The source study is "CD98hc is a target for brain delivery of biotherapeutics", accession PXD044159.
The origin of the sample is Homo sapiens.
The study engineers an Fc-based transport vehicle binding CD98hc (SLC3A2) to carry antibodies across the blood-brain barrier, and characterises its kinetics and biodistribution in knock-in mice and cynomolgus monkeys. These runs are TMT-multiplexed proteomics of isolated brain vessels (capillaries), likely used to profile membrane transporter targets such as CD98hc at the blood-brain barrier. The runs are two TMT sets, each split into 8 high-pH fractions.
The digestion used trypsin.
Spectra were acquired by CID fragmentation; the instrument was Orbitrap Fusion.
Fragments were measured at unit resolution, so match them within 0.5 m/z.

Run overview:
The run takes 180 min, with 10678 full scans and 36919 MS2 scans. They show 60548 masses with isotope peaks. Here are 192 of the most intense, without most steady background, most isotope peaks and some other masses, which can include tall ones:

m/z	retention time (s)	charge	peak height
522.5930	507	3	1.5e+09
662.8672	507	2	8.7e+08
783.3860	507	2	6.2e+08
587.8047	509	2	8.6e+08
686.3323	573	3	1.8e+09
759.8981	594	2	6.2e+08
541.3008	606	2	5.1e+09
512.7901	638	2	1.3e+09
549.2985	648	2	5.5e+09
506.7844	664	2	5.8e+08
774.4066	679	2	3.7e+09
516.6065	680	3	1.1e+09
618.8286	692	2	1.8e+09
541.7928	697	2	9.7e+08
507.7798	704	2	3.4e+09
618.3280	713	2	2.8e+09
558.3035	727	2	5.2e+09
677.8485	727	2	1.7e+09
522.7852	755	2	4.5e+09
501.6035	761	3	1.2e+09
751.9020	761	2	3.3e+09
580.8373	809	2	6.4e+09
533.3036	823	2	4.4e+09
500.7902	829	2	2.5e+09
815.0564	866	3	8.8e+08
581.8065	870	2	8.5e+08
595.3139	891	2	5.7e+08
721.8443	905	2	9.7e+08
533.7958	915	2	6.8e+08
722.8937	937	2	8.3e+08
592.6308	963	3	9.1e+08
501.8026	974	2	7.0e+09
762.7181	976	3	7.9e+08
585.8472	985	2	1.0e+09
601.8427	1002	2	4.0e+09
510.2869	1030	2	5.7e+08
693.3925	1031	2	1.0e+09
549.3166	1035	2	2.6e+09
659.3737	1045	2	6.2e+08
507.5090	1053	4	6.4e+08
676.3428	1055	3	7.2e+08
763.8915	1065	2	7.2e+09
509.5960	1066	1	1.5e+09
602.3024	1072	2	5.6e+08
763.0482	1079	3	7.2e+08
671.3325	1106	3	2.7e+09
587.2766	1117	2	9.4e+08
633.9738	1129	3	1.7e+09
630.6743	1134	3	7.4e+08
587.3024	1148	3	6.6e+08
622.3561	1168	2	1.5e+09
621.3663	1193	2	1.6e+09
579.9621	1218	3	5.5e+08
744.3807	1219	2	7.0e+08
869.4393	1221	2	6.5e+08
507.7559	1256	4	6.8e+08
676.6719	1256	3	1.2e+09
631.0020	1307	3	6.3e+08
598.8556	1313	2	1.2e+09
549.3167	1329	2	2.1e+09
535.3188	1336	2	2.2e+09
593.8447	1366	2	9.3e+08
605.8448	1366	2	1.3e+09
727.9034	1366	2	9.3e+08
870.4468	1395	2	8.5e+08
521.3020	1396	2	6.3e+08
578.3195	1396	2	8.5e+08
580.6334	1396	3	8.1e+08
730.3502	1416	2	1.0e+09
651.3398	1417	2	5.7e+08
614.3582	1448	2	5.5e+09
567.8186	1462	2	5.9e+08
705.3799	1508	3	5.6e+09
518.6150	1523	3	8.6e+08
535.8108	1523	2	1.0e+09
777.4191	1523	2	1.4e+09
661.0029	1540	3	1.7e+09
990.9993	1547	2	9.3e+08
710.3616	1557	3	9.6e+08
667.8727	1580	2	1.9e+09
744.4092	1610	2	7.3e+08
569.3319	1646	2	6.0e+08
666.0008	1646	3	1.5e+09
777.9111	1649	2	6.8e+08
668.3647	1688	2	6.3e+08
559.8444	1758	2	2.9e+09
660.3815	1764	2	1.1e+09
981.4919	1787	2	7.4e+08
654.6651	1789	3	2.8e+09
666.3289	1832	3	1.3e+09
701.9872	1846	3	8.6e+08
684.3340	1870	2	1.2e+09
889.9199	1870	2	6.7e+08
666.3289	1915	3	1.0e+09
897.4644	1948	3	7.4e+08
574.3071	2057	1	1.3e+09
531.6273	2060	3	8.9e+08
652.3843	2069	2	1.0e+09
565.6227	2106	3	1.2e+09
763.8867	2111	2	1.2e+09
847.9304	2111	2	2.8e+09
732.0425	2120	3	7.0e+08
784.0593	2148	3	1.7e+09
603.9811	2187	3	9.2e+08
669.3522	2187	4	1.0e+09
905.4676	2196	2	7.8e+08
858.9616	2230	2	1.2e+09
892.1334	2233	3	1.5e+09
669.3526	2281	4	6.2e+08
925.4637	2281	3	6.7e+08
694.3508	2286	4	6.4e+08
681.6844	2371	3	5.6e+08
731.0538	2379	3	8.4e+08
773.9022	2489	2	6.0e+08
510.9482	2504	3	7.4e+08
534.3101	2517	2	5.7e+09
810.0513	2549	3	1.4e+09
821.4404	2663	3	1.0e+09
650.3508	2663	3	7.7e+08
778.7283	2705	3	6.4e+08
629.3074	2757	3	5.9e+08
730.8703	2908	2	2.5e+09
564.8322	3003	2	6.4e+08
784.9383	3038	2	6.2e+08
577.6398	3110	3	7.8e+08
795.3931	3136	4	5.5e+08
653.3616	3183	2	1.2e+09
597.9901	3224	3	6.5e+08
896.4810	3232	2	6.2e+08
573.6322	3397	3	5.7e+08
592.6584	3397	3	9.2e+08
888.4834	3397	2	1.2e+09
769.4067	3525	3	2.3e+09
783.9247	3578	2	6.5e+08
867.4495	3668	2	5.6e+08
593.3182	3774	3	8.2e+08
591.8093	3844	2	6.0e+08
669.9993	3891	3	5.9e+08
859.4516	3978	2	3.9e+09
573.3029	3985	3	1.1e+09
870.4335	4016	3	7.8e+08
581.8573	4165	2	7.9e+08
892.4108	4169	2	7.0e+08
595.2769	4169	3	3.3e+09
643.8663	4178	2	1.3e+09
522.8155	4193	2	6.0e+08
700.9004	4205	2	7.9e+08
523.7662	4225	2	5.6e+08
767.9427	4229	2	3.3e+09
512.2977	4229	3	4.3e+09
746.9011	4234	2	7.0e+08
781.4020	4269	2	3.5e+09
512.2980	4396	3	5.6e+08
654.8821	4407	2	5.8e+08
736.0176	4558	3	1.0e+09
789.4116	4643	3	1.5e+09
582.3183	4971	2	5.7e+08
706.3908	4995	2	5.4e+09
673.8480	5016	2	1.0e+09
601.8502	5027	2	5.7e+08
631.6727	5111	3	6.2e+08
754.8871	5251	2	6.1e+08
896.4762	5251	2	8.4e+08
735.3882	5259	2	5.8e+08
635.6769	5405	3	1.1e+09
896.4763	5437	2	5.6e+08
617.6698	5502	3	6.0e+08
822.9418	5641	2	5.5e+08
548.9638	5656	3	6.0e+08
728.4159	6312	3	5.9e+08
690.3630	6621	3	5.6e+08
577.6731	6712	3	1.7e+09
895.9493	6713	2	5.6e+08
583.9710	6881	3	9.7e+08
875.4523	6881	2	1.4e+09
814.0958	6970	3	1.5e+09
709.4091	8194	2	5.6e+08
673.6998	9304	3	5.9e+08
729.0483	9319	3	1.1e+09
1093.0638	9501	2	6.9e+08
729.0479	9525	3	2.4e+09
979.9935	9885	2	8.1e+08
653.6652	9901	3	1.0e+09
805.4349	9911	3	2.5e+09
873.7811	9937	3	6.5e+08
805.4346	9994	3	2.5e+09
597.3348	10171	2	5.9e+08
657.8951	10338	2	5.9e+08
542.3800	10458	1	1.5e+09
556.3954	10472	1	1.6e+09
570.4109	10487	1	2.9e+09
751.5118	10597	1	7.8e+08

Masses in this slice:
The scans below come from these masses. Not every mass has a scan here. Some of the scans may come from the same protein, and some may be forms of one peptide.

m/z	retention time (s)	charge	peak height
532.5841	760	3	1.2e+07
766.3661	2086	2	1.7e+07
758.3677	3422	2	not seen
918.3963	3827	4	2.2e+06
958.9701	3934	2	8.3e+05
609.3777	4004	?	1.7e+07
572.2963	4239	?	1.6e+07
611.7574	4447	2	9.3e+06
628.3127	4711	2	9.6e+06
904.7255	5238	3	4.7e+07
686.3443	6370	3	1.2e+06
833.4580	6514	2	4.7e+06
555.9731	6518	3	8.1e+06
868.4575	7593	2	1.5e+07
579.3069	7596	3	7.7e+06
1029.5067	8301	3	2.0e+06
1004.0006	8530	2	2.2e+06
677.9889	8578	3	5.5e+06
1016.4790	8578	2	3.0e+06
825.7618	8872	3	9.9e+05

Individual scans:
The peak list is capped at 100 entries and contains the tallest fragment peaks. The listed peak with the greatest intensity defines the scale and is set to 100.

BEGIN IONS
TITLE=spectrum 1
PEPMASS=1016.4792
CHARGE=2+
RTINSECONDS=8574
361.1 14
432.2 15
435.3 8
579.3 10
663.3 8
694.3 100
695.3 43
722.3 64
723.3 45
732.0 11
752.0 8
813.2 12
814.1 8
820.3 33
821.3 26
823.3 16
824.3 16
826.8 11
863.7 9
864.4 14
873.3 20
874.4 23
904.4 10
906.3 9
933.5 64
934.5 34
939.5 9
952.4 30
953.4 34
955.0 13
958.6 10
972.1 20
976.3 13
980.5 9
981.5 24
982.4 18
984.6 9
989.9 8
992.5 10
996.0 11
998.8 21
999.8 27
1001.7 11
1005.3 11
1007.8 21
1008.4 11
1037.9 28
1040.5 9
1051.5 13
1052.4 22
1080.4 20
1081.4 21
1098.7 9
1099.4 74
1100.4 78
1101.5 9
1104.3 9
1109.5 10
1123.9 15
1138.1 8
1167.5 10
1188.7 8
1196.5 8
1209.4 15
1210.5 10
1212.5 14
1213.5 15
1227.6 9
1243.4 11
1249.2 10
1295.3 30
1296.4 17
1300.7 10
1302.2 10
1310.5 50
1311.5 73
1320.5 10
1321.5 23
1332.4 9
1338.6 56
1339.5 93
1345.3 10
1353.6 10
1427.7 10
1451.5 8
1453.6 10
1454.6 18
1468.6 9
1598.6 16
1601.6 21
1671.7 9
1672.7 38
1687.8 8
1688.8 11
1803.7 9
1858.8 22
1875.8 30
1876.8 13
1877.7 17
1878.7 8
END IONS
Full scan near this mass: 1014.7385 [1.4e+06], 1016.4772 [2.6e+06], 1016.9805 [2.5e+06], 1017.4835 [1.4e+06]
Best match: [TMT6plex]-MAFDEEVGSDSAELFR
Certainty: firm, 99%
Not ruled out: n/a
From: Myotubularin-related protein 5 (SBF1, O95248)
Ions assigned: 361.1 b1+; 432.2 b2+; 435.3 y3+; 579.3 b3+; 694.3 b4+; 695.3 b4+ isotope; 722.3 y6+; 820.3 y7-NH3+; 823.3 b5+; 952.4 b6+; 981.5 y9+; 982.4 y9+ isotope; 1051.5 b7+; 1080.4 y10+; 1167.5 a9+; 1209.4 y11+; 1210.5 y11+ isotope; 1310.5 b10+; 1338.6 y12+; 1453.6 y13+; 1468.6 b12+; 1671.7 y15+

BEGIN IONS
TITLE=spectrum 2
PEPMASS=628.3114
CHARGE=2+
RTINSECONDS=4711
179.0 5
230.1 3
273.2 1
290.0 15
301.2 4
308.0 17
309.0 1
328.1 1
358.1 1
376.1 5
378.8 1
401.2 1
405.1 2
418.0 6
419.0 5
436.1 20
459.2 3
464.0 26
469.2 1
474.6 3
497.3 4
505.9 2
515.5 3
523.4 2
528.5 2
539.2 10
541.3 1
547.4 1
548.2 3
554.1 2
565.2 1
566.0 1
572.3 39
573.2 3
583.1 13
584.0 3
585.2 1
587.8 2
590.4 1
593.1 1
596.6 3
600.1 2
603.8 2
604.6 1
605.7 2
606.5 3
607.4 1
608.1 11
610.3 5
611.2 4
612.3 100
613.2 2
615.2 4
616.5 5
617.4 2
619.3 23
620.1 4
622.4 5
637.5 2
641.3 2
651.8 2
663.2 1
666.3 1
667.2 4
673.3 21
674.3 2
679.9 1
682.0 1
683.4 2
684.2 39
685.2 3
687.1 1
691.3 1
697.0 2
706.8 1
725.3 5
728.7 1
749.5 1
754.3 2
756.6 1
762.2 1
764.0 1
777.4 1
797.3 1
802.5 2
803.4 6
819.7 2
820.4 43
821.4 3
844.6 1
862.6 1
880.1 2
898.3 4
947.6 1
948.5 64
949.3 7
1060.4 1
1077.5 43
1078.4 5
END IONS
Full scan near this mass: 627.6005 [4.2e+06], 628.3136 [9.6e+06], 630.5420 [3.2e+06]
Best match: [TMT6plex]-QTITFQEC[Carbamidomethyl]
Certainty: firm, 99%
Not ruled out: n/a
From: Nidogen-1 (NID1, P14543)
Ions assigned: 179.0 y1+; 290.0 y2-H2O+; 308.0 y2+; 418.0 y3-H2O+; 436.1 y3+; 459.2 b2+; 572.3 b3+; 573.2 b3+ isotope; 583.1 y4+; 584.0 y4+ isotope; 619.3 precursor-H2O++; 667.2 y5-NH3+; 673.3 b4+; 674.3 b4+ isotope; 684.2 y5+; 685.2 y5+ isotope; 803.4 b5-NH3+; 820.4 b5+; 821.4 b5+ isotope; 898.3 y7+; 948.5 b6+; 949.3 b6+ isotope; 1077.5 b7+; 1078.4 b7+ isotope

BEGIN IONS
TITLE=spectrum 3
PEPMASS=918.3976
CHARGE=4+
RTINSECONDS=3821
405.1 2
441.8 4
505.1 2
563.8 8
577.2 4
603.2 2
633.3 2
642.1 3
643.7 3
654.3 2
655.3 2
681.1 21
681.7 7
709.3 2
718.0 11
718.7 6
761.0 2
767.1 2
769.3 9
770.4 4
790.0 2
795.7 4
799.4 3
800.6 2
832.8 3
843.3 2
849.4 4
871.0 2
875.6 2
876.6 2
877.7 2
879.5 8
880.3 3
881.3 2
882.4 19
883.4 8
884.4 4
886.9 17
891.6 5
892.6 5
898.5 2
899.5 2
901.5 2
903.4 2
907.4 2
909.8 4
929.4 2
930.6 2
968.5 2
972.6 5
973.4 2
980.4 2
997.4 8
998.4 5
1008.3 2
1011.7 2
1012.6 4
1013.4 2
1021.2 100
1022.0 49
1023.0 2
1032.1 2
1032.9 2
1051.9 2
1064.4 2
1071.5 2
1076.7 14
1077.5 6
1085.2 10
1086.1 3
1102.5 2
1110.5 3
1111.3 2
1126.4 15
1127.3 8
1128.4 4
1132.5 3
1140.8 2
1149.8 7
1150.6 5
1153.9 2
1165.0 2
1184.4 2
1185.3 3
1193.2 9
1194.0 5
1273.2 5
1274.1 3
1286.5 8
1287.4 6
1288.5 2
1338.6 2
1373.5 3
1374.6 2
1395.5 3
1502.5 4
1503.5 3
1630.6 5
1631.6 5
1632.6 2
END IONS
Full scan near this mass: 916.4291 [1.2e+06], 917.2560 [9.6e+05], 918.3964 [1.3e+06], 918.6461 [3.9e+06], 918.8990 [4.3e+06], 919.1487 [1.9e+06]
Best match: [TMT6plex]-TC[Carbamidomethyl]YDIDEC[Carbamidomethyl]SEQPSVC[Carbamidomethyl]GSHTIC[Carbamidomethyl]NNHPGTFR
Certainty: firm, 99%
Not ruled out: n/a
From: Nidogen-1 (NID1, P14543)
Ions assigned: 577.2 y5+; 654.3 b3+; 681.1 y18+++; 769.3 b4+; 770.4 b4+ isotope; 799.4 y14++; 879.5 y15++; 882.4 b5+; 883.4 b5+ isotope; 972.6 y17++; 997.4 b6+; 998.4 b6+ isotope; 1021.2 y18++; 1085.2 y19++; 1126.4 b7+; 1127.3 b7+ isotope; 1193.2 y21++; 1273.2 y22++; 1286.5 b8+; 1287.4 b8+ isotope; 1373.5 b9+; 1374.6 b9+ isotope; 1502.5 b10+; 1503.5 b10+ isotope; 1630.6 b11+; 1631.6 b11+ isotope

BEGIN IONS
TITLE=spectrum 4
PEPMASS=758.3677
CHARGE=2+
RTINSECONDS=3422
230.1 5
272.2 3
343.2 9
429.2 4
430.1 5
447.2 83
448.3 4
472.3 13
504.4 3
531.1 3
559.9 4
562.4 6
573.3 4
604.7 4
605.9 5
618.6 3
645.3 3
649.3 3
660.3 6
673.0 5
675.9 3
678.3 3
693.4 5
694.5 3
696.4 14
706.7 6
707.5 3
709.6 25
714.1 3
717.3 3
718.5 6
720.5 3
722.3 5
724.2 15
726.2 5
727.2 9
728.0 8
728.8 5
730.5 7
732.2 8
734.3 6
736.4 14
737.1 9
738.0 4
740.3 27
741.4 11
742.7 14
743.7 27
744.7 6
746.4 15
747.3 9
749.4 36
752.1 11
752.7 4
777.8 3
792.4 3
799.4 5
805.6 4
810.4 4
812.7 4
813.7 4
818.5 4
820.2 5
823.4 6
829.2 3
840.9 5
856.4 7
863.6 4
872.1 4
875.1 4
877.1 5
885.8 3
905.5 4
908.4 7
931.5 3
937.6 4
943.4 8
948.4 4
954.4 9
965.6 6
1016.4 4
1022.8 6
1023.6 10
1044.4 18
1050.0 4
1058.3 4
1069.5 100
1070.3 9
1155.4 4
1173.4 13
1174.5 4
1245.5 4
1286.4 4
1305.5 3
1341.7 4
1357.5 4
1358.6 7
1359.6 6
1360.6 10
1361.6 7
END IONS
Best match: [TMT6plex]-IETSYMDGTNR
Certainty: firm, 99%
Not ruled out: n/a
From: Nidogen-1 (NID1, P14543)
Ions assigned: 343.2 b1+; 430.1 y4-NH3+; 447.2 y4+; 448.3 y4+ isotope; 472.3 b2+; 573.3 b3+; 660.3 b4+; 749.4 precursor-H2O++; 823.4 b5+; 856.4 y7+; 943.4 y8+; 954.4 b6+; 1044.4 y9+; 1069.5 b7+; 1070.3 b7+ isotope; 1155.4 y10-H2O+; 1173.4 y10+; 1174.5 y10+ isotope; 1341.7 b10+

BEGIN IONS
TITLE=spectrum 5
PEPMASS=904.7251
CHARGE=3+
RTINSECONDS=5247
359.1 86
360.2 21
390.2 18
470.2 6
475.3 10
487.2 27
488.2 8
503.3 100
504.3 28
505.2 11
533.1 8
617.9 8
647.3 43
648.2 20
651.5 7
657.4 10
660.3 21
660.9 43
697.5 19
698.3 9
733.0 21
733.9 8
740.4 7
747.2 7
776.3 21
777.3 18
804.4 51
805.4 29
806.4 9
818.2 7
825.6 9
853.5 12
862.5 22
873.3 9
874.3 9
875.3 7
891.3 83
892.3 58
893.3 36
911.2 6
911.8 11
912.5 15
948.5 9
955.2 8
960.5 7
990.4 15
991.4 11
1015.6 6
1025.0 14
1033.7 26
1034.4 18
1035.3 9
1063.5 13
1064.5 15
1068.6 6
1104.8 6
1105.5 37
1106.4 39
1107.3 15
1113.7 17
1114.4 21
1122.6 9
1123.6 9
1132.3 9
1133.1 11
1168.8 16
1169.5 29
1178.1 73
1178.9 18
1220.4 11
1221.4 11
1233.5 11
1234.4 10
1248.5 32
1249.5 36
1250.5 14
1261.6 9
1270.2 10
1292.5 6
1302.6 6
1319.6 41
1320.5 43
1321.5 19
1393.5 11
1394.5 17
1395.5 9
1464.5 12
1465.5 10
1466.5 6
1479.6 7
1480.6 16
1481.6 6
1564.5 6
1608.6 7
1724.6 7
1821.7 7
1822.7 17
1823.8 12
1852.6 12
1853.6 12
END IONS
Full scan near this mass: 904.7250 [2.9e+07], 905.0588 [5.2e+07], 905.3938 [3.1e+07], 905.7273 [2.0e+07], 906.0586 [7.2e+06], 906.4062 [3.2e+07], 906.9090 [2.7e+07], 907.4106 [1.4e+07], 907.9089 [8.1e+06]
Best match: [TMT6plex]-C[Carbamidomethyl]LPGFSGDGQAC[Carbamidomethyl]QDVDEC[Carbamidomethyl]QPSR
Certainty: firm, 99%
Not ruled out: n/a
From: Nidogen-1 (NID1, P14543)
Ions assigned: 359.1 y3+; 360.2 y3+ isotope; 390.2 b1+; 470.2 y4-NH3+; 475.3 a2+; 487.2 y4+; 488.2 y4+ isotope; 503.3 b2+; 504.3 b2+ isotope; 647.3 y5+; 648.2 y5+ isotope; 657.4 b4+; 660.3 b11++; 697.5 y11++; 733.0 y12++; 740.4 b12++; 776.3 y6+; 804.4 b5+ or b13++; 825.6 y14++; 873.3 y7-H2O+ or b6-H2O+; 891.3 y7+; 892.3 y7+ isotope; 911.8 y16++ or b15++; 948.5 b7+; 955.2 y17++; 990.4 y8+; 991.4 y8+ isotope; 1033.7 b17++; 1063.5 b8+; 1105.5 y9+ or y20++; 1113.7 b18++; 1233.5 y10+; 1248.5 b10+; 1302.6 b11-NH3+; 1319.6 b11+; 1393.5 y11+; 1464.5 y12+; 1465.5 y12+ isotope; 1479.6 b12+

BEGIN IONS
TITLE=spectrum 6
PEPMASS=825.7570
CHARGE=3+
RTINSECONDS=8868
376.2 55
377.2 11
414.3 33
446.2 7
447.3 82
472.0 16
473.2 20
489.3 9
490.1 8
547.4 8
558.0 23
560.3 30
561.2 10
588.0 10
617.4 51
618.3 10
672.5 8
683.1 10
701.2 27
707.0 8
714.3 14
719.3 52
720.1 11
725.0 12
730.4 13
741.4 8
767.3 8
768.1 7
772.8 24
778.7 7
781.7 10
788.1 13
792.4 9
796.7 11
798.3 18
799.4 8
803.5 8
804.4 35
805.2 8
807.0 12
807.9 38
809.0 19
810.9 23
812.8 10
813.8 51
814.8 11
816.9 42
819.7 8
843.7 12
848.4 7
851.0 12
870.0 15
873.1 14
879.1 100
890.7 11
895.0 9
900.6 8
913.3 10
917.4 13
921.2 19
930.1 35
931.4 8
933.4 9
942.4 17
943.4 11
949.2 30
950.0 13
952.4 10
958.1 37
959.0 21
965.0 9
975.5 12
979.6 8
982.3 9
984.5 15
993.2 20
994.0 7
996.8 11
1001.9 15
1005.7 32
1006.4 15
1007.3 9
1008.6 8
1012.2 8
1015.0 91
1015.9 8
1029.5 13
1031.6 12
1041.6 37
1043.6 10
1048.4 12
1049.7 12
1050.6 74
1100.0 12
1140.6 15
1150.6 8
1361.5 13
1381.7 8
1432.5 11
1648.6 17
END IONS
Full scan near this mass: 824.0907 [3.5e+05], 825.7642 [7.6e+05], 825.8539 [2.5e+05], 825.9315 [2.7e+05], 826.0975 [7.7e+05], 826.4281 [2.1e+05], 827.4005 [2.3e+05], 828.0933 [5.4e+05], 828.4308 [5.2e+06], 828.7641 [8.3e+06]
Best match: DSSSLAGTPSDETLATDPLGLAK[TMT6plex]
Certainty: firm, 99%
Not ruled out: n/a
From: Liprin-alpha-3 (PPFIA3, O75145)
Ions assigned: 376.2 y1+; 414.3 y6++; 447.3 y2+; 472.0 y7++; 558.0 y9++; 560.3 y3+; 617.4 y4+; 672.5 b14-H2O++; 719.3 b8+; 730.4 y5+; 767.3 b16++; 798.3 b9-H2O+; 799.4 b9-H2O+ isotope; 819.7 precursor-H2O+++; 879.1 y15++; 930.1 b19++; 942.4 y7+; 943.4 y7+ isotope; 958.1 y17++; 994.0 y18++; 1015.0 b21++; 1043.6 y8+; 1050.6 b22++ or y19++; 1361.5 b14+; 1432.5 b15+; 1648.6 b17+

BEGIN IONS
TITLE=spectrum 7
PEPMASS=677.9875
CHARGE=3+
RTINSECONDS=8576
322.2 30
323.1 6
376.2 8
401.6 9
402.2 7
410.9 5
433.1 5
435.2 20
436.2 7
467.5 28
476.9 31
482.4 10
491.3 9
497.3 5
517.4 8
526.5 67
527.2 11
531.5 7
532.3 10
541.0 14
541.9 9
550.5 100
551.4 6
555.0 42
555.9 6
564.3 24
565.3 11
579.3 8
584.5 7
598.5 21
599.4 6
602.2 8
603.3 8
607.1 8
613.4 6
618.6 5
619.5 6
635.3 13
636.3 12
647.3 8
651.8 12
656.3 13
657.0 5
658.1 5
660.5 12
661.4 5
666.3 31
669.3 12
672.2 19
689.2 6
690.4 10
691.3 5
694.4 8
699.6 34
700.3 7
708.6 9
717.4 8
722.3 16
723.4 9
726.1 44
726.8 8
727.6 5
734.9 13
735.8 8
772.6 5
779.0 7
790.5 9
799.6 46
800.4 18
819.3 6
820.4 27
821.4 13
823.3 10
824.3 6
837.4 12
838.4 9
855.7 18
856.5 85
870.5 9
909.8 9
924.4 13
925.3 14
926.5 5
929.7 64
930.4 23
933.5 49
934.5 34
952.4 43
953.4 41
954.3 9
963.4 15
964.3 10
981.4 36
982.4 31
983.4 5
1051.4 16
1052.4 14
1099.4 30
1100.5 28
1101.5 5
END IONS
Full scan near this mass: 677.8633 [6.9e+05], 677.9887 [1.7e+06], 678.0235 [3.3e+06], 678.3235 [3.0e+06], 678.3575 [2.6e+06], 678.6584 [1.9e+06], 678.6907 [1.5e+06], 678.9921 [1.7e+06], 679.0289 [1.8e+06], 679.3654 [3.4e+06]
The same neutral mass as scan 1, in a different charge state and at about the same time. Recurring here: scan 1's b3+, b4+, b5+, b6+, b7+, y3+, y6+ and y9+.
Best match: [TMT6plex]-MAFDEEVGSDSAELFR
Certainty: firm, 99%
Not ruled out: n/a
From: Myotubularin-related protein 5 (SBF1, O95248)
Ions assigned: 322.2 y2+; 435.2 y3+; 436.2 y3+ isotope; 491.3 y9++; 541.0 y10++; 555.0 b8++; 564.3 y4+; 565.3 y4+ isotope; 579.3 b3+; 598.5 b9++; 635.3 y5+; 656.3 b10++; 672.2 precursor-H2O+++; 690.4 b11-H2O++; 694.4 b4+; 699.6 b11++; 722.3 y6+; 723.4 y6+ isotope; 726.1 b12-H2O++; 734.9 b12++; 790.5 b13-H2O++; 799.6 b13++; 819.3 y7-H2O+; 820.4 y7-NH3+; 821.4 y7-NH3+ isotope; 823.3 b5+; 824.3 b5+ isotope; 837.4 y7+; 924.4 y8+; 929.7 b15++; 952.4 b6+; 981.4 y9+; 1051.4 b7+

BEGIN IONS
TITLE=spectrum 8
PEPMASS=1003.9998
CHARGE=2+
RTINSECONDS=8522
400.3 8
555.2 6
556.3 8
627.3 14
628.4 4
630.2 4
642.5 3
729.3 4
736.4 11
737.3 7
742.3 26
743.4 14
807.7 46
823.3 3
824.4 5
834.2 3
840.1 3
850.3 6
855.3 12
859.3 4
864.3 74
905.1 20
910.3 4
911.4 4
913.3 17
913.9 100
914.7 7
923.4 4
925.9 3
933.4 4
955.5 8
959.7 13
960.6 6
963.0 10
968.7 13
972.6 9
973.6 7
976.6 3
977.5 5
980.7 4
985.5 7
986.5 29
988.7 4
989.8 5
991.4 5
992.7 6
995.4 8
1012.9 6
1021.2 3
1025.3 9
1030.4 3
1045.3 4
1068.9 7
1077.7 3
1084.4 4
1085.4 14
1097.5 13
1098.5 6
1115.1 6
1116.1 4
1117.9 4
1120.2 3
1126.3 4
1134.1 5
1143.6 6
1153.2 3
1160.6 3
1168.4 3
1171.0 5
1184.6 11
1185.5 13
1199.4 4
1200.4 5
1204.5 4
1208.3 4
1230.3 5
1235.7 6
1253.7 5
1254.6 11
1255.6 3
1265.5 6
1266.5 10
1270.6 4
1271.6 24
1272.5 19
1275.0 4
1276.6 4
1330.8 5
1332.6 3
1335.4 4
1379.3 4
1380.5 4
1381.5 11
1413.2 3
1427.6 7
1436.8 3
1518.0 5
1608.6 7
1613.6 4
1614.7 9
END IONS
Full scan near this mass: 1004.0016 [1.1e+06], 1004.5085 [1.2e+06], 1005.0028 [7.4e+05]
Best match: [TMT6plex]-AVGVADPEESSPNMIVY
Certainty: good, 90%
Not ruled out: n/a
From: Regulator of G-protein signaling 6 (RGS6, P49758)
Ions assigned: 400.3 b2+; 556.3 b4+; 627.3 b5+; 628.4 b5+ isotope; 736.4 y6+; 737.3 y6+ isotope; 742.3 b6+; 743.4 b6+ isotope; 823.3 y7+; 910.3 y8+; 1097.5 b9+; 1098.5 b9+ isotope; 1168.4 y10+; 1184.6 b10+; 1253.7 b11-H2O+; 1265.5 y11+; 1271.6 b11+; 1272.5 b11+ isotope; 1380.5 y12+; 1613.6 b14+

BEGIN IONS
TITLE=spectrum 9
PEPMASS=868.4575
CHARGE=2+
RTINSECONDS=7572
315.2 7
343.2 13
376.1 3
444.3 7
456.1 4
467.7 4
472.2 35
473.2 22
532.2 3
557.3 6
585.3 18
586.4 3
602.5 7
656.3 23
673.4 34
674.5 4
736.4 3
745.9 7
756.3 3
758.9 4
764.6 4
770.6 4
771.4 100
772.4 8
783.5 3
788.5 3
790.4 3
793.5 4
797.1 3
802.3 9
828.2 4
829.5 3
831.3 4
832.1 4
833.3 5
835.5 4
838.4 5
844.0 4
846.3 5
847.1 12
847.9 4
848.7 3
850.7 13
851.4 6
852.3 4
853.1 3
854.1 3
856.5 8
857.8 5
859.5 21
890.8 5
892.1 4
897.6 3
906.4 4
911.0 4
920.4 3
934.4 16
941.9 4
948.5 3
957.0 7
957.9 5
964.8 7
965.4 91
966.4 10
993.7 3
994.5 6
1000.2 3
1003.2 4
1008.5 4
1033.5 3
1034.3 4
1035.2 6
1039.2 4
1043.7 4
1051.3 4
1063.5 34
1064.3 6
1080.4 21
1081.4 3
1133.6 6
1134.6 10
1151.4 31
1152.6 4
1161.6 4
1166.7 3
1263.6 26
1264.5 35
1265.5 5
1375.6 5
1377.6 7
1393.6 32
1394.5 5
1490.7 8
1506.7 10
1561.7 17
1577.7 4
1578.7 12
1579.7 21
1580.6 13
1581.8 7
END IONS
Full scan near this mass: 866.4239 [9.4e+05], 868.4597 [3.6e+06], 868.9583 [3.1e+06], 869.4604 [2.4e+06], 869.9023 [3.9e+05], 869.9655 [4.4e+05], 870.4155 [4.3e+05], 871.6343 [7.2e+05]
Best match: [TMT6plex]-LELADYEAENLAR
Certainty: firm, 99%
Not ruled out: n/a
From: Regulator of G-protein signaling 6 (RGS6, P49758)
Ions assigned: 315.2 a1+; 343.2 b1+; 444.3 a2+; 472.2 b2+; 473.2 y4+; 557.3 a3+; 585.3 b3+; 586.4 b3+ isotope; 656.3 b4+; 673.4 y6+; 674.5 y6+ isotope; 771.4 b5+; 772.4 b5+ isotope; 802.3 y7+; 859.5 precursor-H2O++; 934.4 b6+; 948.5 y8-NH3+; 965.4 y8+; 966.4 y8+ isotope; 1063.5 b7+; 1064.3 b7+ isotope; 1080.4 y9+; 1081.4 y9+ isotope; 1134.6 b8+; 1151.4 y10+; 1152.6 y10+ isotope; 1263.6 b9+; 1264.5 y11+; 1265.5 y11+ isotope; 1375.6 y12-H2O+; 1377.6 b10+; 1393.6 y12+; 1394.5 y12+ isotope; 1490.7 b11+; 1561.7 b12+

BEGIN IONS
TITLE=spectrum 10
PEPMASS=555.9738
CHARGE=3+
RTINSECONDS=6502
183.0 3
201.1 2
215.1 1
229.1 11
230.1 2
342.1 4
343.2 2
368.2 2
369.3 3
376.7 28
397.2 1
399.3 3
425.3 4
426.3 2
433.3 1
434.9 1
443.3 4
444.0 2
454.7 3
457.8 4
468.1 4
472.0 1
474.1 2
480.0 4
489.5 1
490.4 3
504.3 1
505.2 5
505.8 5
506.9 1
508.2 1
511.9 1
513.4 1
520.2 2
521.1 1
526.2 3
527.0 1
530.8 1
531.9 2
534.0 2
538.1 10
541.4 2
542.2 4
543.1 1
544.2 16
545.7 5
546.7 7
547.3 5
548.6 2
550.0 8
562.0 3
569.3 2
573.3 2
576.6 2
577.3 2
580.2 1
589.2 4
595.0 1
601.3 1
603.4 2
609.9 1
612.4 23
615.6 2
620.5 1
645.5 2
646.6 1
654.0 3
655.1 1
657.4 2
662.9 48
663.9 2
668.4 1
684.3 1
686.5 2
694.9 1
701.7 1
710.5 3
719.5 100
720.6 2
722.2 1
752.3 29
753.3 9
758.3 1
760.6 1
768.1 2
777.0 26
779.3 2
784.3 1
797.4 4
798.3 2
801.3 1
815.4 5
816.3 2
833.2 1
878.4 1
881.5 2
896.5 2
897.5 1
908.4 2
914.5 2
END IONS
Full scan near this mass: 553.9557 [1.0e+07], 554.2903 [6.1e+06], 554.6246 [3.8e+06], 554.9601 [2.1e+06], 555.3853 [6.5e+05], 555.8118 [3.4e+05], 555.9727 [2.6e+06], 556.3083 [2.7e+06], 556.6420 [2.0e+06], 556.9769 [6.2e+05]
Best match: ISELVQYFFYK[TMT6plex]
Certainty: good, 95%
Not ruled out: n/a
From: Phospholipid-transporting ATPase IH (ATP11A, P98196)
Ions assigned: 183.0 b2-H2O+; 201.1 b2+; 425.3 b4-H2O+; 443.3 b4+; 542.2 b5+; 543.1 b5+ isotope; 550.0 precursor-H2O+++; 612.4 y7++; 777.0 y10++

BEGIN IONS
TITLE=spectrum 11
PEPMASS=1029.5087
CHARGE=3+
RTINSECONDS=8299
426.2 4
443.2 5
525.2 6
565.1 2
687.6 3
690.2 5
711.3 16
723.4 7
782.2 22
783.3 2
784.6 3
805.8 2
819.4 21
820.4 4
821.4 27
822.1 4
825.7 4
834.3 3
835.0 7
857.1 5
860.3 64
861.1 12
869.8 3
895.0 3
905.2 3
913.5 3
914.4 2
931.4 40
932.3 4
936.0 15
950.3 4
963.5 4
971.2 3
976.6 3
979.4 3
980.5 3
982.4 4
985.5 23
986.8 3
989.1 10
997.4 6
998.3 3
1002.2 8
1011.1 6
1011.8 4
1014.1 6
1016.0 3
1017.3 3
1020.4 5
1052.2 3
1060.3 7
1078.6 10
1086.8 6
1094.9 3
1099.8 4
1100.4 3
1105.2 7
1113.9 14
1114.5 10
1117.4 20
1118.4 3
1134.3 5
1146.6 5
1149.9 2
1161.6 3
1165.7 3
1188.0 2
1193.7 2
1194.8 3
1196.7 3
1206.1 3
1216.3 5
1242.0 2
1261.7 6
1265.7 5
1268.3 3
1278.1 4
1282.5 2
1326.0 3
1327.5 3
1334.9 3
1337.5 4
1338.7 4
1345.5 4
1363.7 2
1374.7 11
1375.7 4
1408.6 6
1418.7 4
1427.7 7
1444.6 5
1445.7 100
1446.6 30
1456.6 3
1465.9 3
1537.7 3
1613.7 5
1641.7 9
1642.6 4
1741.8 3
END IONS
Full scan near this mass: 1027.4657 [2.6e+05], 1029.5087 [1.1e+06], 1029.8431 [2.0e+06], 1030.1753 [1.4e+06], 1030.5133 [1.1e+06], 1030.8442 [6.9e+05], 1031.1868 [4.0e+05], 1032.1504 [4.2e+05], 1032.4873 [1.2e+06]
Best match: [TMT6plex]-ALYLEPTEDLAPAQEVGEAPSQEDER
Certainty: firm, 99%
Not ruled out: n/a
From: Myotubularin-related protein 5 (SBF1, O95248)
Ions assigned: 819.4 b5+; 820.4 b5+ isotope; 821.4 y15++; 860.3 y7+; 861.1 y7+ isotope; 931.4 y8+; 932.3 y8+ isotope; 936.0 b15++; 985.5 b16++; 1060.3 y9+; 1078.6 b18++; 1100.4 y10-NH3+; 1113.9 b19++; 1117.4 y10+; 1118.4 y10+ isotope; 1146.6 b8+; 1261.7 b9+; 1327.5 y12-H2O+; 1345.5 y12+; 1374.7 b10+; 1375.7 b10+ isotope; 1427.7 b11-H2O+; 1445.7 b11+; 1446.6 b11+ isotope; 1613.7 b13+; 1641.7 y15+; 1642.6 y15+ isotope; 1741.8 b14+

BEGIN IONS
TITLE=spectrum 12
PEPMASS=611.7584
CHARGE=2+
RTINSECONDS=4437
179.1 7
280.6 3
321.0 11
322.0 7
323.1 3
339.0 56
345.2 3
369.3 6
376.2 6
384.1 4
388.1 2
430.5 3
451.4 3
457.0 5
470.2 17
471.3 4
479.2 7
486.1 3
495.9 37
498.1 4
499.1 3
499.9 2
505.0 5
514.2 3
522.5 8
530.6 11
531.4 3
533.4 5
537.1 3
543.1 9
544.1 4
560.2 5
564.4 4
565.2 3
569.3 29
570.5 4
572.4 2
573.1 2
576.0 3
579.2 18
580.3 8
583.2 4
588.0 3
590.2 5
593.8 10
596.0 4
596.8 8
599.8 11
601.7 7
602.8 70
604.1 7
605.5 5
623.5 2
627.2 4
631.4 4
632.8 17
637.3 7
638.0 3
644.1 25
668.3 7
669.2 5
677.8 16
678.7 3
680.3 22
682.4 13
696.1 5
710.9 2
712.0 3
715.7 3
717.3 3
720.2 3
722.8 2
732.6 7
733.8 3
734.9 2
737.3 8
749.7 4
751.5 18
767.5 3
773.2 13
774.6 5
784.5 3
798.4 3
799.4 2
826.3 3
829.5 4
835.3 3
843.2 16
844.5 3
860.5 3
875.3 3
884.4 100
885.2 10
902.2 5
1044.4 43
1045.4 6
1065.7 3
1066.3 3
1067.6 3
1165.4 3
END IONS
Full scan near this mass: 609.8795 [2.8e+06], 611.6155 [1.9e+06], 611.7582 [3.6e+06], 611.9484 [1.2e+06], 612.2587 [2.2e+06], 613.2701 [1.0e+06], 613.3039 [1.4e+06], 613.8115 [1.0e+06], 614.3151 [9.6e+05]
Best match: [TMT6plex]-DYATGFC[Carbamidomethyl]C[Carbamidomethyl]
Certainty: firm, 99%
Not ruled out: n/a
From: Nidogen-1 (NID1, P14543) (or a close relative)
Ions assigned: 179.1 y1+; 321.0 y2-H2O+; 339.0 y2+; 345.2 b1+; 486.1 y3+; 543.1 y4+; 544.1 y4+ isotope; 579.2 b3+; 580.3 b3+ isotope; 602.8 precursor-H2O++; 644.1 y5+; 680.3 b4+; 737.3 b5+; 884.4 b6+; 885.2 b6+ isotope; 1044.4 b7+; 1045.4 b7+ isotope

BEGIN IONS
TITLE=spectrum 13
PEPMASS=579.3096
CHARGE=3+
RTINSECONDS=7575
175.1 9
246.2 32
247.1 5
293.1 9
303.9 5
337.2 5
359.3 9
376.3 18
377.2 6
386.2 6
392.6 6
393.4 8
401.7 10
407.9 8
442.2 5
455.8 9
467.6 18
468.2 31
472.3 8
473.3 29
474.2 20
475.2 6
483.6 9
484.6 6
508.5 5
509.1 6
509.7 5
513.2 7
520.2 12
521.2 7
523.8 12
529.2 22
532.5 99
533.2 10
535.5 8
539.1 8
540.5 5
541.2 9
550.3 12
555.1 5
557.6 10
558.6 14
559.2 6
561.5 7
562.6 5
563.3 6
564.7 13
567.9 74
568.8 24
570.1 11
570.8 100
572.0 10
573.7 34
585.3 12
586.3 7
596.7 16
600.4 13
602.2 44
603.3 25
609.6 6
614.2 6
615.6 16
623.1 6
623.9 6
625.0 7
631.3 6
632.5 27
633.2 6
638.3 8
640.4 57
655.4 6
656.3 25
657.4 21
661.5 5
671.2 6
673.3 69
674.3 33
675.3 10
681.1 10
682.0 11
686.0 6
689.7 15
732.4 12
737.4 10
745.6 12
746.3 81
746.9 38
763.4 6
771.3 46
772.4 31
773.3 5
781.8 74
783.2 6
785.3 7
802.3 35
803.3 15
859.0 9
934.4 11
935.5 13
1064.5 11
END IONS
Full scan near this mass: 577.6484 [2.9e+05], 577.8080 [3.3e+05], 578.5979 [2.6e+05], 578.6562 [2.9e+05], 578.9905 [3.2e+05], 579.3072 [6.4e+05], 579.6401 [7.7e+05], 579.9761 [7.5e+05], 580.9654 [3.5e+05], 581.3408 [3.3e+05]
The same neutral mass as scan 9, in a different charge state and at about the same time. Shared peaks include scan 9's b2+, b3+, b4+, b5+, b6+, y4+, y6+ and y7+.
Best match: [TMT6plex]-LELADYEAENLAR
Certainty: firm, 99%
Not ruled out: n/a
From: Regulator of G-protein signaling 6 (RGS6, P49758)
Ions assigned: 175.1 y1+; 246.2 y2+; 337.2 y6++; 359.3 y3+; 401.7 y7++; 468.2 b6++; 472.3 b2+; 473.3 y4+; 483.6 y8++; 532.5 b7++; 541.2 y9++; 567.9 b8++; 585.3 b3+; 602.2 y5+; 632.5 b9++; 638.3 b4-H2O+; 656.3 b4+; 673.3 y6+; 674.3 y6+ isotope; 689.7 b10++; 746.3 b11++; 771.3 b5+; 781.8 b12++; 802.3 y7+; 803.3 y7+ isotope; 934.4 b6+

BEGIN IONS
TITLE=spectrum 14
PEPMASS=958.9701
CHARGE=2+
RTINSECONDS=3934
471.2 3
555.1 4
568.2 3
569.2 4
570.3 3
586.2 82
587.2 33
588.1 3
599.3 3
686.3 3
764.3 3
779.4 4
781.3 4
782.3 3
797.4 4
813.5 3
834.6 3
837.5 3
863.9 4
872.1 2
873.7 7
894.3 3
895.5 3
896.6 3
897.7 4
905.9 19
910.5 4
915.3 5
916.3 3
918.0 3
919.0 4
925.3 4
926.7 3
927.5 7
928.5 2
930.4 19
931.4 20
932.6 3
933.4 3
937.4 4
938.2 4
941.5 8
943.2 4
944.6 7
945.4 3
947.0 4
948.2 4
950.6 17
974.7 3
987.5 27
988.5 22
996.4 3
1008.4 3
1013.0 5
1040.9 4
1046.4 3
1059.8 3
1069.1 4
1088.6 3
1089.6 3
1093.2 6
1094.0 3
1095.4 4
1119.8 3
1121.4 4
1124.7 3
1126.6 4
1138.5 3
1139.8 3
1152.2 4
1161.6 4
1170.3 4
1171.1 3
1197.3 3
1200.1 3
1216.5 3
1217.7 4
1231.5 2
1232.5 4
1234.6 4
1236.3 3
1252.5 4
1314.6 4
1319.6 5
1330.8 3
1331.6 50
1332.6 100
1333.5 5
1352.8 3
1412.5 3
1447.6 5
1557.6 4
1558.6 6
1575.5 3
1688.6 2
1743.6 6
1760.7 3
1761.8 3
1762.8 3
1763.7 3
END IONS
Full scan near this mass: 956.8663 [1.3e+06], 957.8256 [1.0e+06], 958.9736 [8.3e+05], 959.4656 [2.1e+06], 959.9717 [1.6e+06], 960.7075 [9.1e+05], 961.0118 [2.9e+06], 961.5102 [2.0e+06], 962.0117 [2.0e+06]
Best match: [TMT6plex]-LQGASWDTQN[Deamidated]GPQER
Certainty: tentative, 60%
Not ruled out: n/a
From: Membrane protein MLC1 (MLC1, Q15049), if the peptide is right
Ions assigned: 471.2 b2+; 568.2 y5-H2O+; 569.2 y5-NH3+; 586.2 y5+; 587.2 y5+ isotope; 599.3 b4+; 686.3 b5+; 930.4 y8+; 987.5 b7+; 988.5 b7+ isotope; 1088.6 b8+; 1089.6 b8+ isotope; 1216.5 b9+; 1231.5 y10+; 1314.6 b10-NH3+; 1331.6 b10+; 1557.6 y14-NH3+

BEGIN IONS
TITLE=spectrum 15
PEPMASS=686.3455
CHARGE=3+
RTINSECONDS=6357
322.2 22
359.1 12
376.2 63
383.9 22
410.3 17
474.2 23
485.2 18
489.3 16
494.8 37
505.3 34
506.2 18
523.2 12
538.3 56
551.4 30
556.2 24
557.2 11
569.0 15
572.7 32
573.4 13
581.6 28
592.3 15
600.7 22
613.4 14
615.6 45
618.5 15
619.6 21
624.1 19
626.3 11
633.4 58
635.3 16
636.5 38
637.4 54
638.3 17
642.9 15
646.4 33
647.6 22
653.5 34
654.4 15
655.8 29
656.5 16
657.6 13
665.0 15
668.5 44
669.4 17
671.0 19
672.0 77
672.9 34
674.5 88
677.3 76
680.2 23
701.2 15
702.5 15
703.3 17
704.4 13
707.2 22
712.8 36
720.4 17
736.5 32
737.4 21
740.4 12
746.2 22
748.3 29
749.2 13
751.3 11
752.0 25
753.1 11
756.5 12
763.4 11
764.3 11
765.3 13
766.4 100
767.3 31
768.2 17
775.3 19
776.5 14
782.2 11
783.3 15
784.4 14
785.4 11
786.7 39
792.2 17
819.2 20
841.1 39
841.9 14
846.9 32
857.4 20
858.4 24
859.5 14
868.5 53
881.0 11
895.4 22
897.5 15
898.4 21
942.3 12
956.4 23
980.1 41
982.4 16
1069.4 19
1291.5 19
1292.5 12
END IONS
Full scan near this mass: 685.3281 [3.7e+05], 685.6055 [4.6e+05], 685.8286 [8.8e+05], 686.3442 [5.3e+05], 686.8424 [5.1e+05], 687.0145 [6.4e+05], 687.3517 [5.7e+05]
Best match: [TMT6plex]-EPYEAQQSEPIAYFR
Certainty: firm, 99%
Not ruled out: n/a
From: Sodium-dependent lysophosphatidylcholine symporter 1 (MFSD2A, Q8NA29)
Ions assigned: 322.2 y2+; 359.1 b1+; 485.2 y3+; 538.3 b7++ or y4-H2O+; 556.2 y4+ or y9++; 637.4 b9-H2O++; 646.4 b9++; 748.3 b4+; 749.2 b4+ isotope; 751.3 b11++; 766.4 y6+; 767.3 y6+ isotope; 786.7 b12++; 868.5 b13++; 895.4 y7+; 942.3 b14++; 982.4 y8+; 1291.5 b9+; 1292.5 b9+ isotope

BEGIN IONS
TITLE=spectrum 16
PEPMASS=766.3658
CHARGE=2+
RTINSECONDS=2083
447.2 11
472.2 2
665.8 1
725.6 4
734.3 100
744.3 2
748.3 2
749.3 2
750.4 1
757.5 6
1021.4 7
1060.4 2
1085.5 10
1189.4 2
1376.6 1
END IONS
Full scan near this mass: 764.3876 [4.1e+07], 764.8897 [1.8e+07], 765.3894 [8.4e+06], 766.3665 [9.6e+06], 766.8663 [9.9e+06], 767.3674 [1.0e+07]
Against scan 4, this peptide measures about 16.00 Da heavier. Recurring here: that scan's b2+ and y4+. Shifted by that mass: scan 4's b7+ to 1085.5, y9+ to 1060.4, y10+ to 1189.4.
Best match: [TMT6plex]-IETSYM[Oxidation]DGTNR
Certainty: good, 90%
Not ruled out: n/a
From: Nidogen-1 (NID1, P14543)
Ions assigned: 447.2 y4+; 472.2 b2+; 757.5 precursor-H2O++; 1060.4 y9+; 1085.5 b7+; 1189.4 y10+

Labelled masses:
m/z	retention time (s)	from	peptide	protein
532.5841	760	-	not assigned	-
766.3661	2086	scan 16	[TMT6plex]-IETSYM[Oxidation]DGTNR	NID1
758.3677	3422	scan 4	[TMT6plex]-IETSYMDGTNR	NID1
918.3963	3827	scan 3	[TMT6plex]-TC[Carbamidomethyl]YDIDEC[Carbamidomethyl]SEQPSVC[Carbamidomethyl]GSHTIC[Carbamidomethyl]NNHPGTFR	NID1
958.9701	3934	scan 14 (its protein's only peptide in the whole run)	[TMT6plex]-LQGASWDTQN[Deamidated]GPQER (uncertain)	MLC1, if the peptide is right (rests on one peptide)
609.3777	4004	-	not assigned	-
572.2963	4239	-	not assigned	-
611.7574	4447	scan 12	[TMT6plex]-DYATGFC[Carbamidomethyl]C[Carbamidomethyl]	NID1 (or a close relative)
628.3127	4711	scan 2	[TMT6plex]-QTITFQEC[Carbamidomethyl]	NID1
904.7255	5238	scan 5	[TMT6plex]-C[Carbamidomethyl]LPGFSGDGQAC[Carbamidomethyl]QDVDEC[Carbamidomethyl]QPSR	NID1
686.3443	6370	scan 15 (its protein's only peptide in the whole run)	[TMT6plex]-EPYEAQQSEPIAYFR	MFSD2A (rests on one peptide)
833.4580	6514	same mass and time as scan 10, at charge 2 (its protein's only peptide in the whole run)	ISELVQYFFYK[TMT6plex]	ATP11A (rests on one peptide)
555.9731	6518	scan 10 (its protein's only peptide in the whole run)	ISELVQYFFYK[TMT6plex]	ATP11A (rests on one peptide)
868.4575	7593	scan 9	[TMT6plex]-LELADYEAENLAR	RGS6
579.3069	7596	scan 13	[TMT6plex]-LELADYEAENLAR	RGS6
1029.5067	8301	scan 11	[TMT6plex]-ALYLEPTEDLAPAQEVGEAPSQEDER	SBF1
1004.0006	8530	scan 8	[TMT6plex]-AVGVADPEESSPNMIVY	RGS6
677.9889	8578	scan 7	[TMT6plex]-MAFDEEVGSDSAELFR	SBF1
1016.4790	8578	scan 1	[TMT6plex]-MAFDEEVGSDSAELFR	SBF1
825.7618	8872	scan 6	DSSSLAGTPSDETLATDPLGLAK[TMT6plex]	PPFIA3

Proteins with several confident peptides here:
- Scans 1, 7 and 11: 2 peptides of Myotubularin-related protein 5 (SBF1, O95248). These scans cover residues 697-722 and 994-1009 of its 1868 residues.
- Scans 2, 3, 4, 5, 12 and 16: 5 peptides of Nidogen-1 (NID1, P14543). These scans cover residues 405-412, 611-618, 707-735, 789-810 and 1090-1100 of its 1247 residues. 1 of the peptides could also come from a close relative.
- Scans 8, 9 and 13: 2 peptides of Regulator of G-protein signaling 6 (RGS6, P49758). These scans cover residues 10-26 and 146-158 of its 472 residues.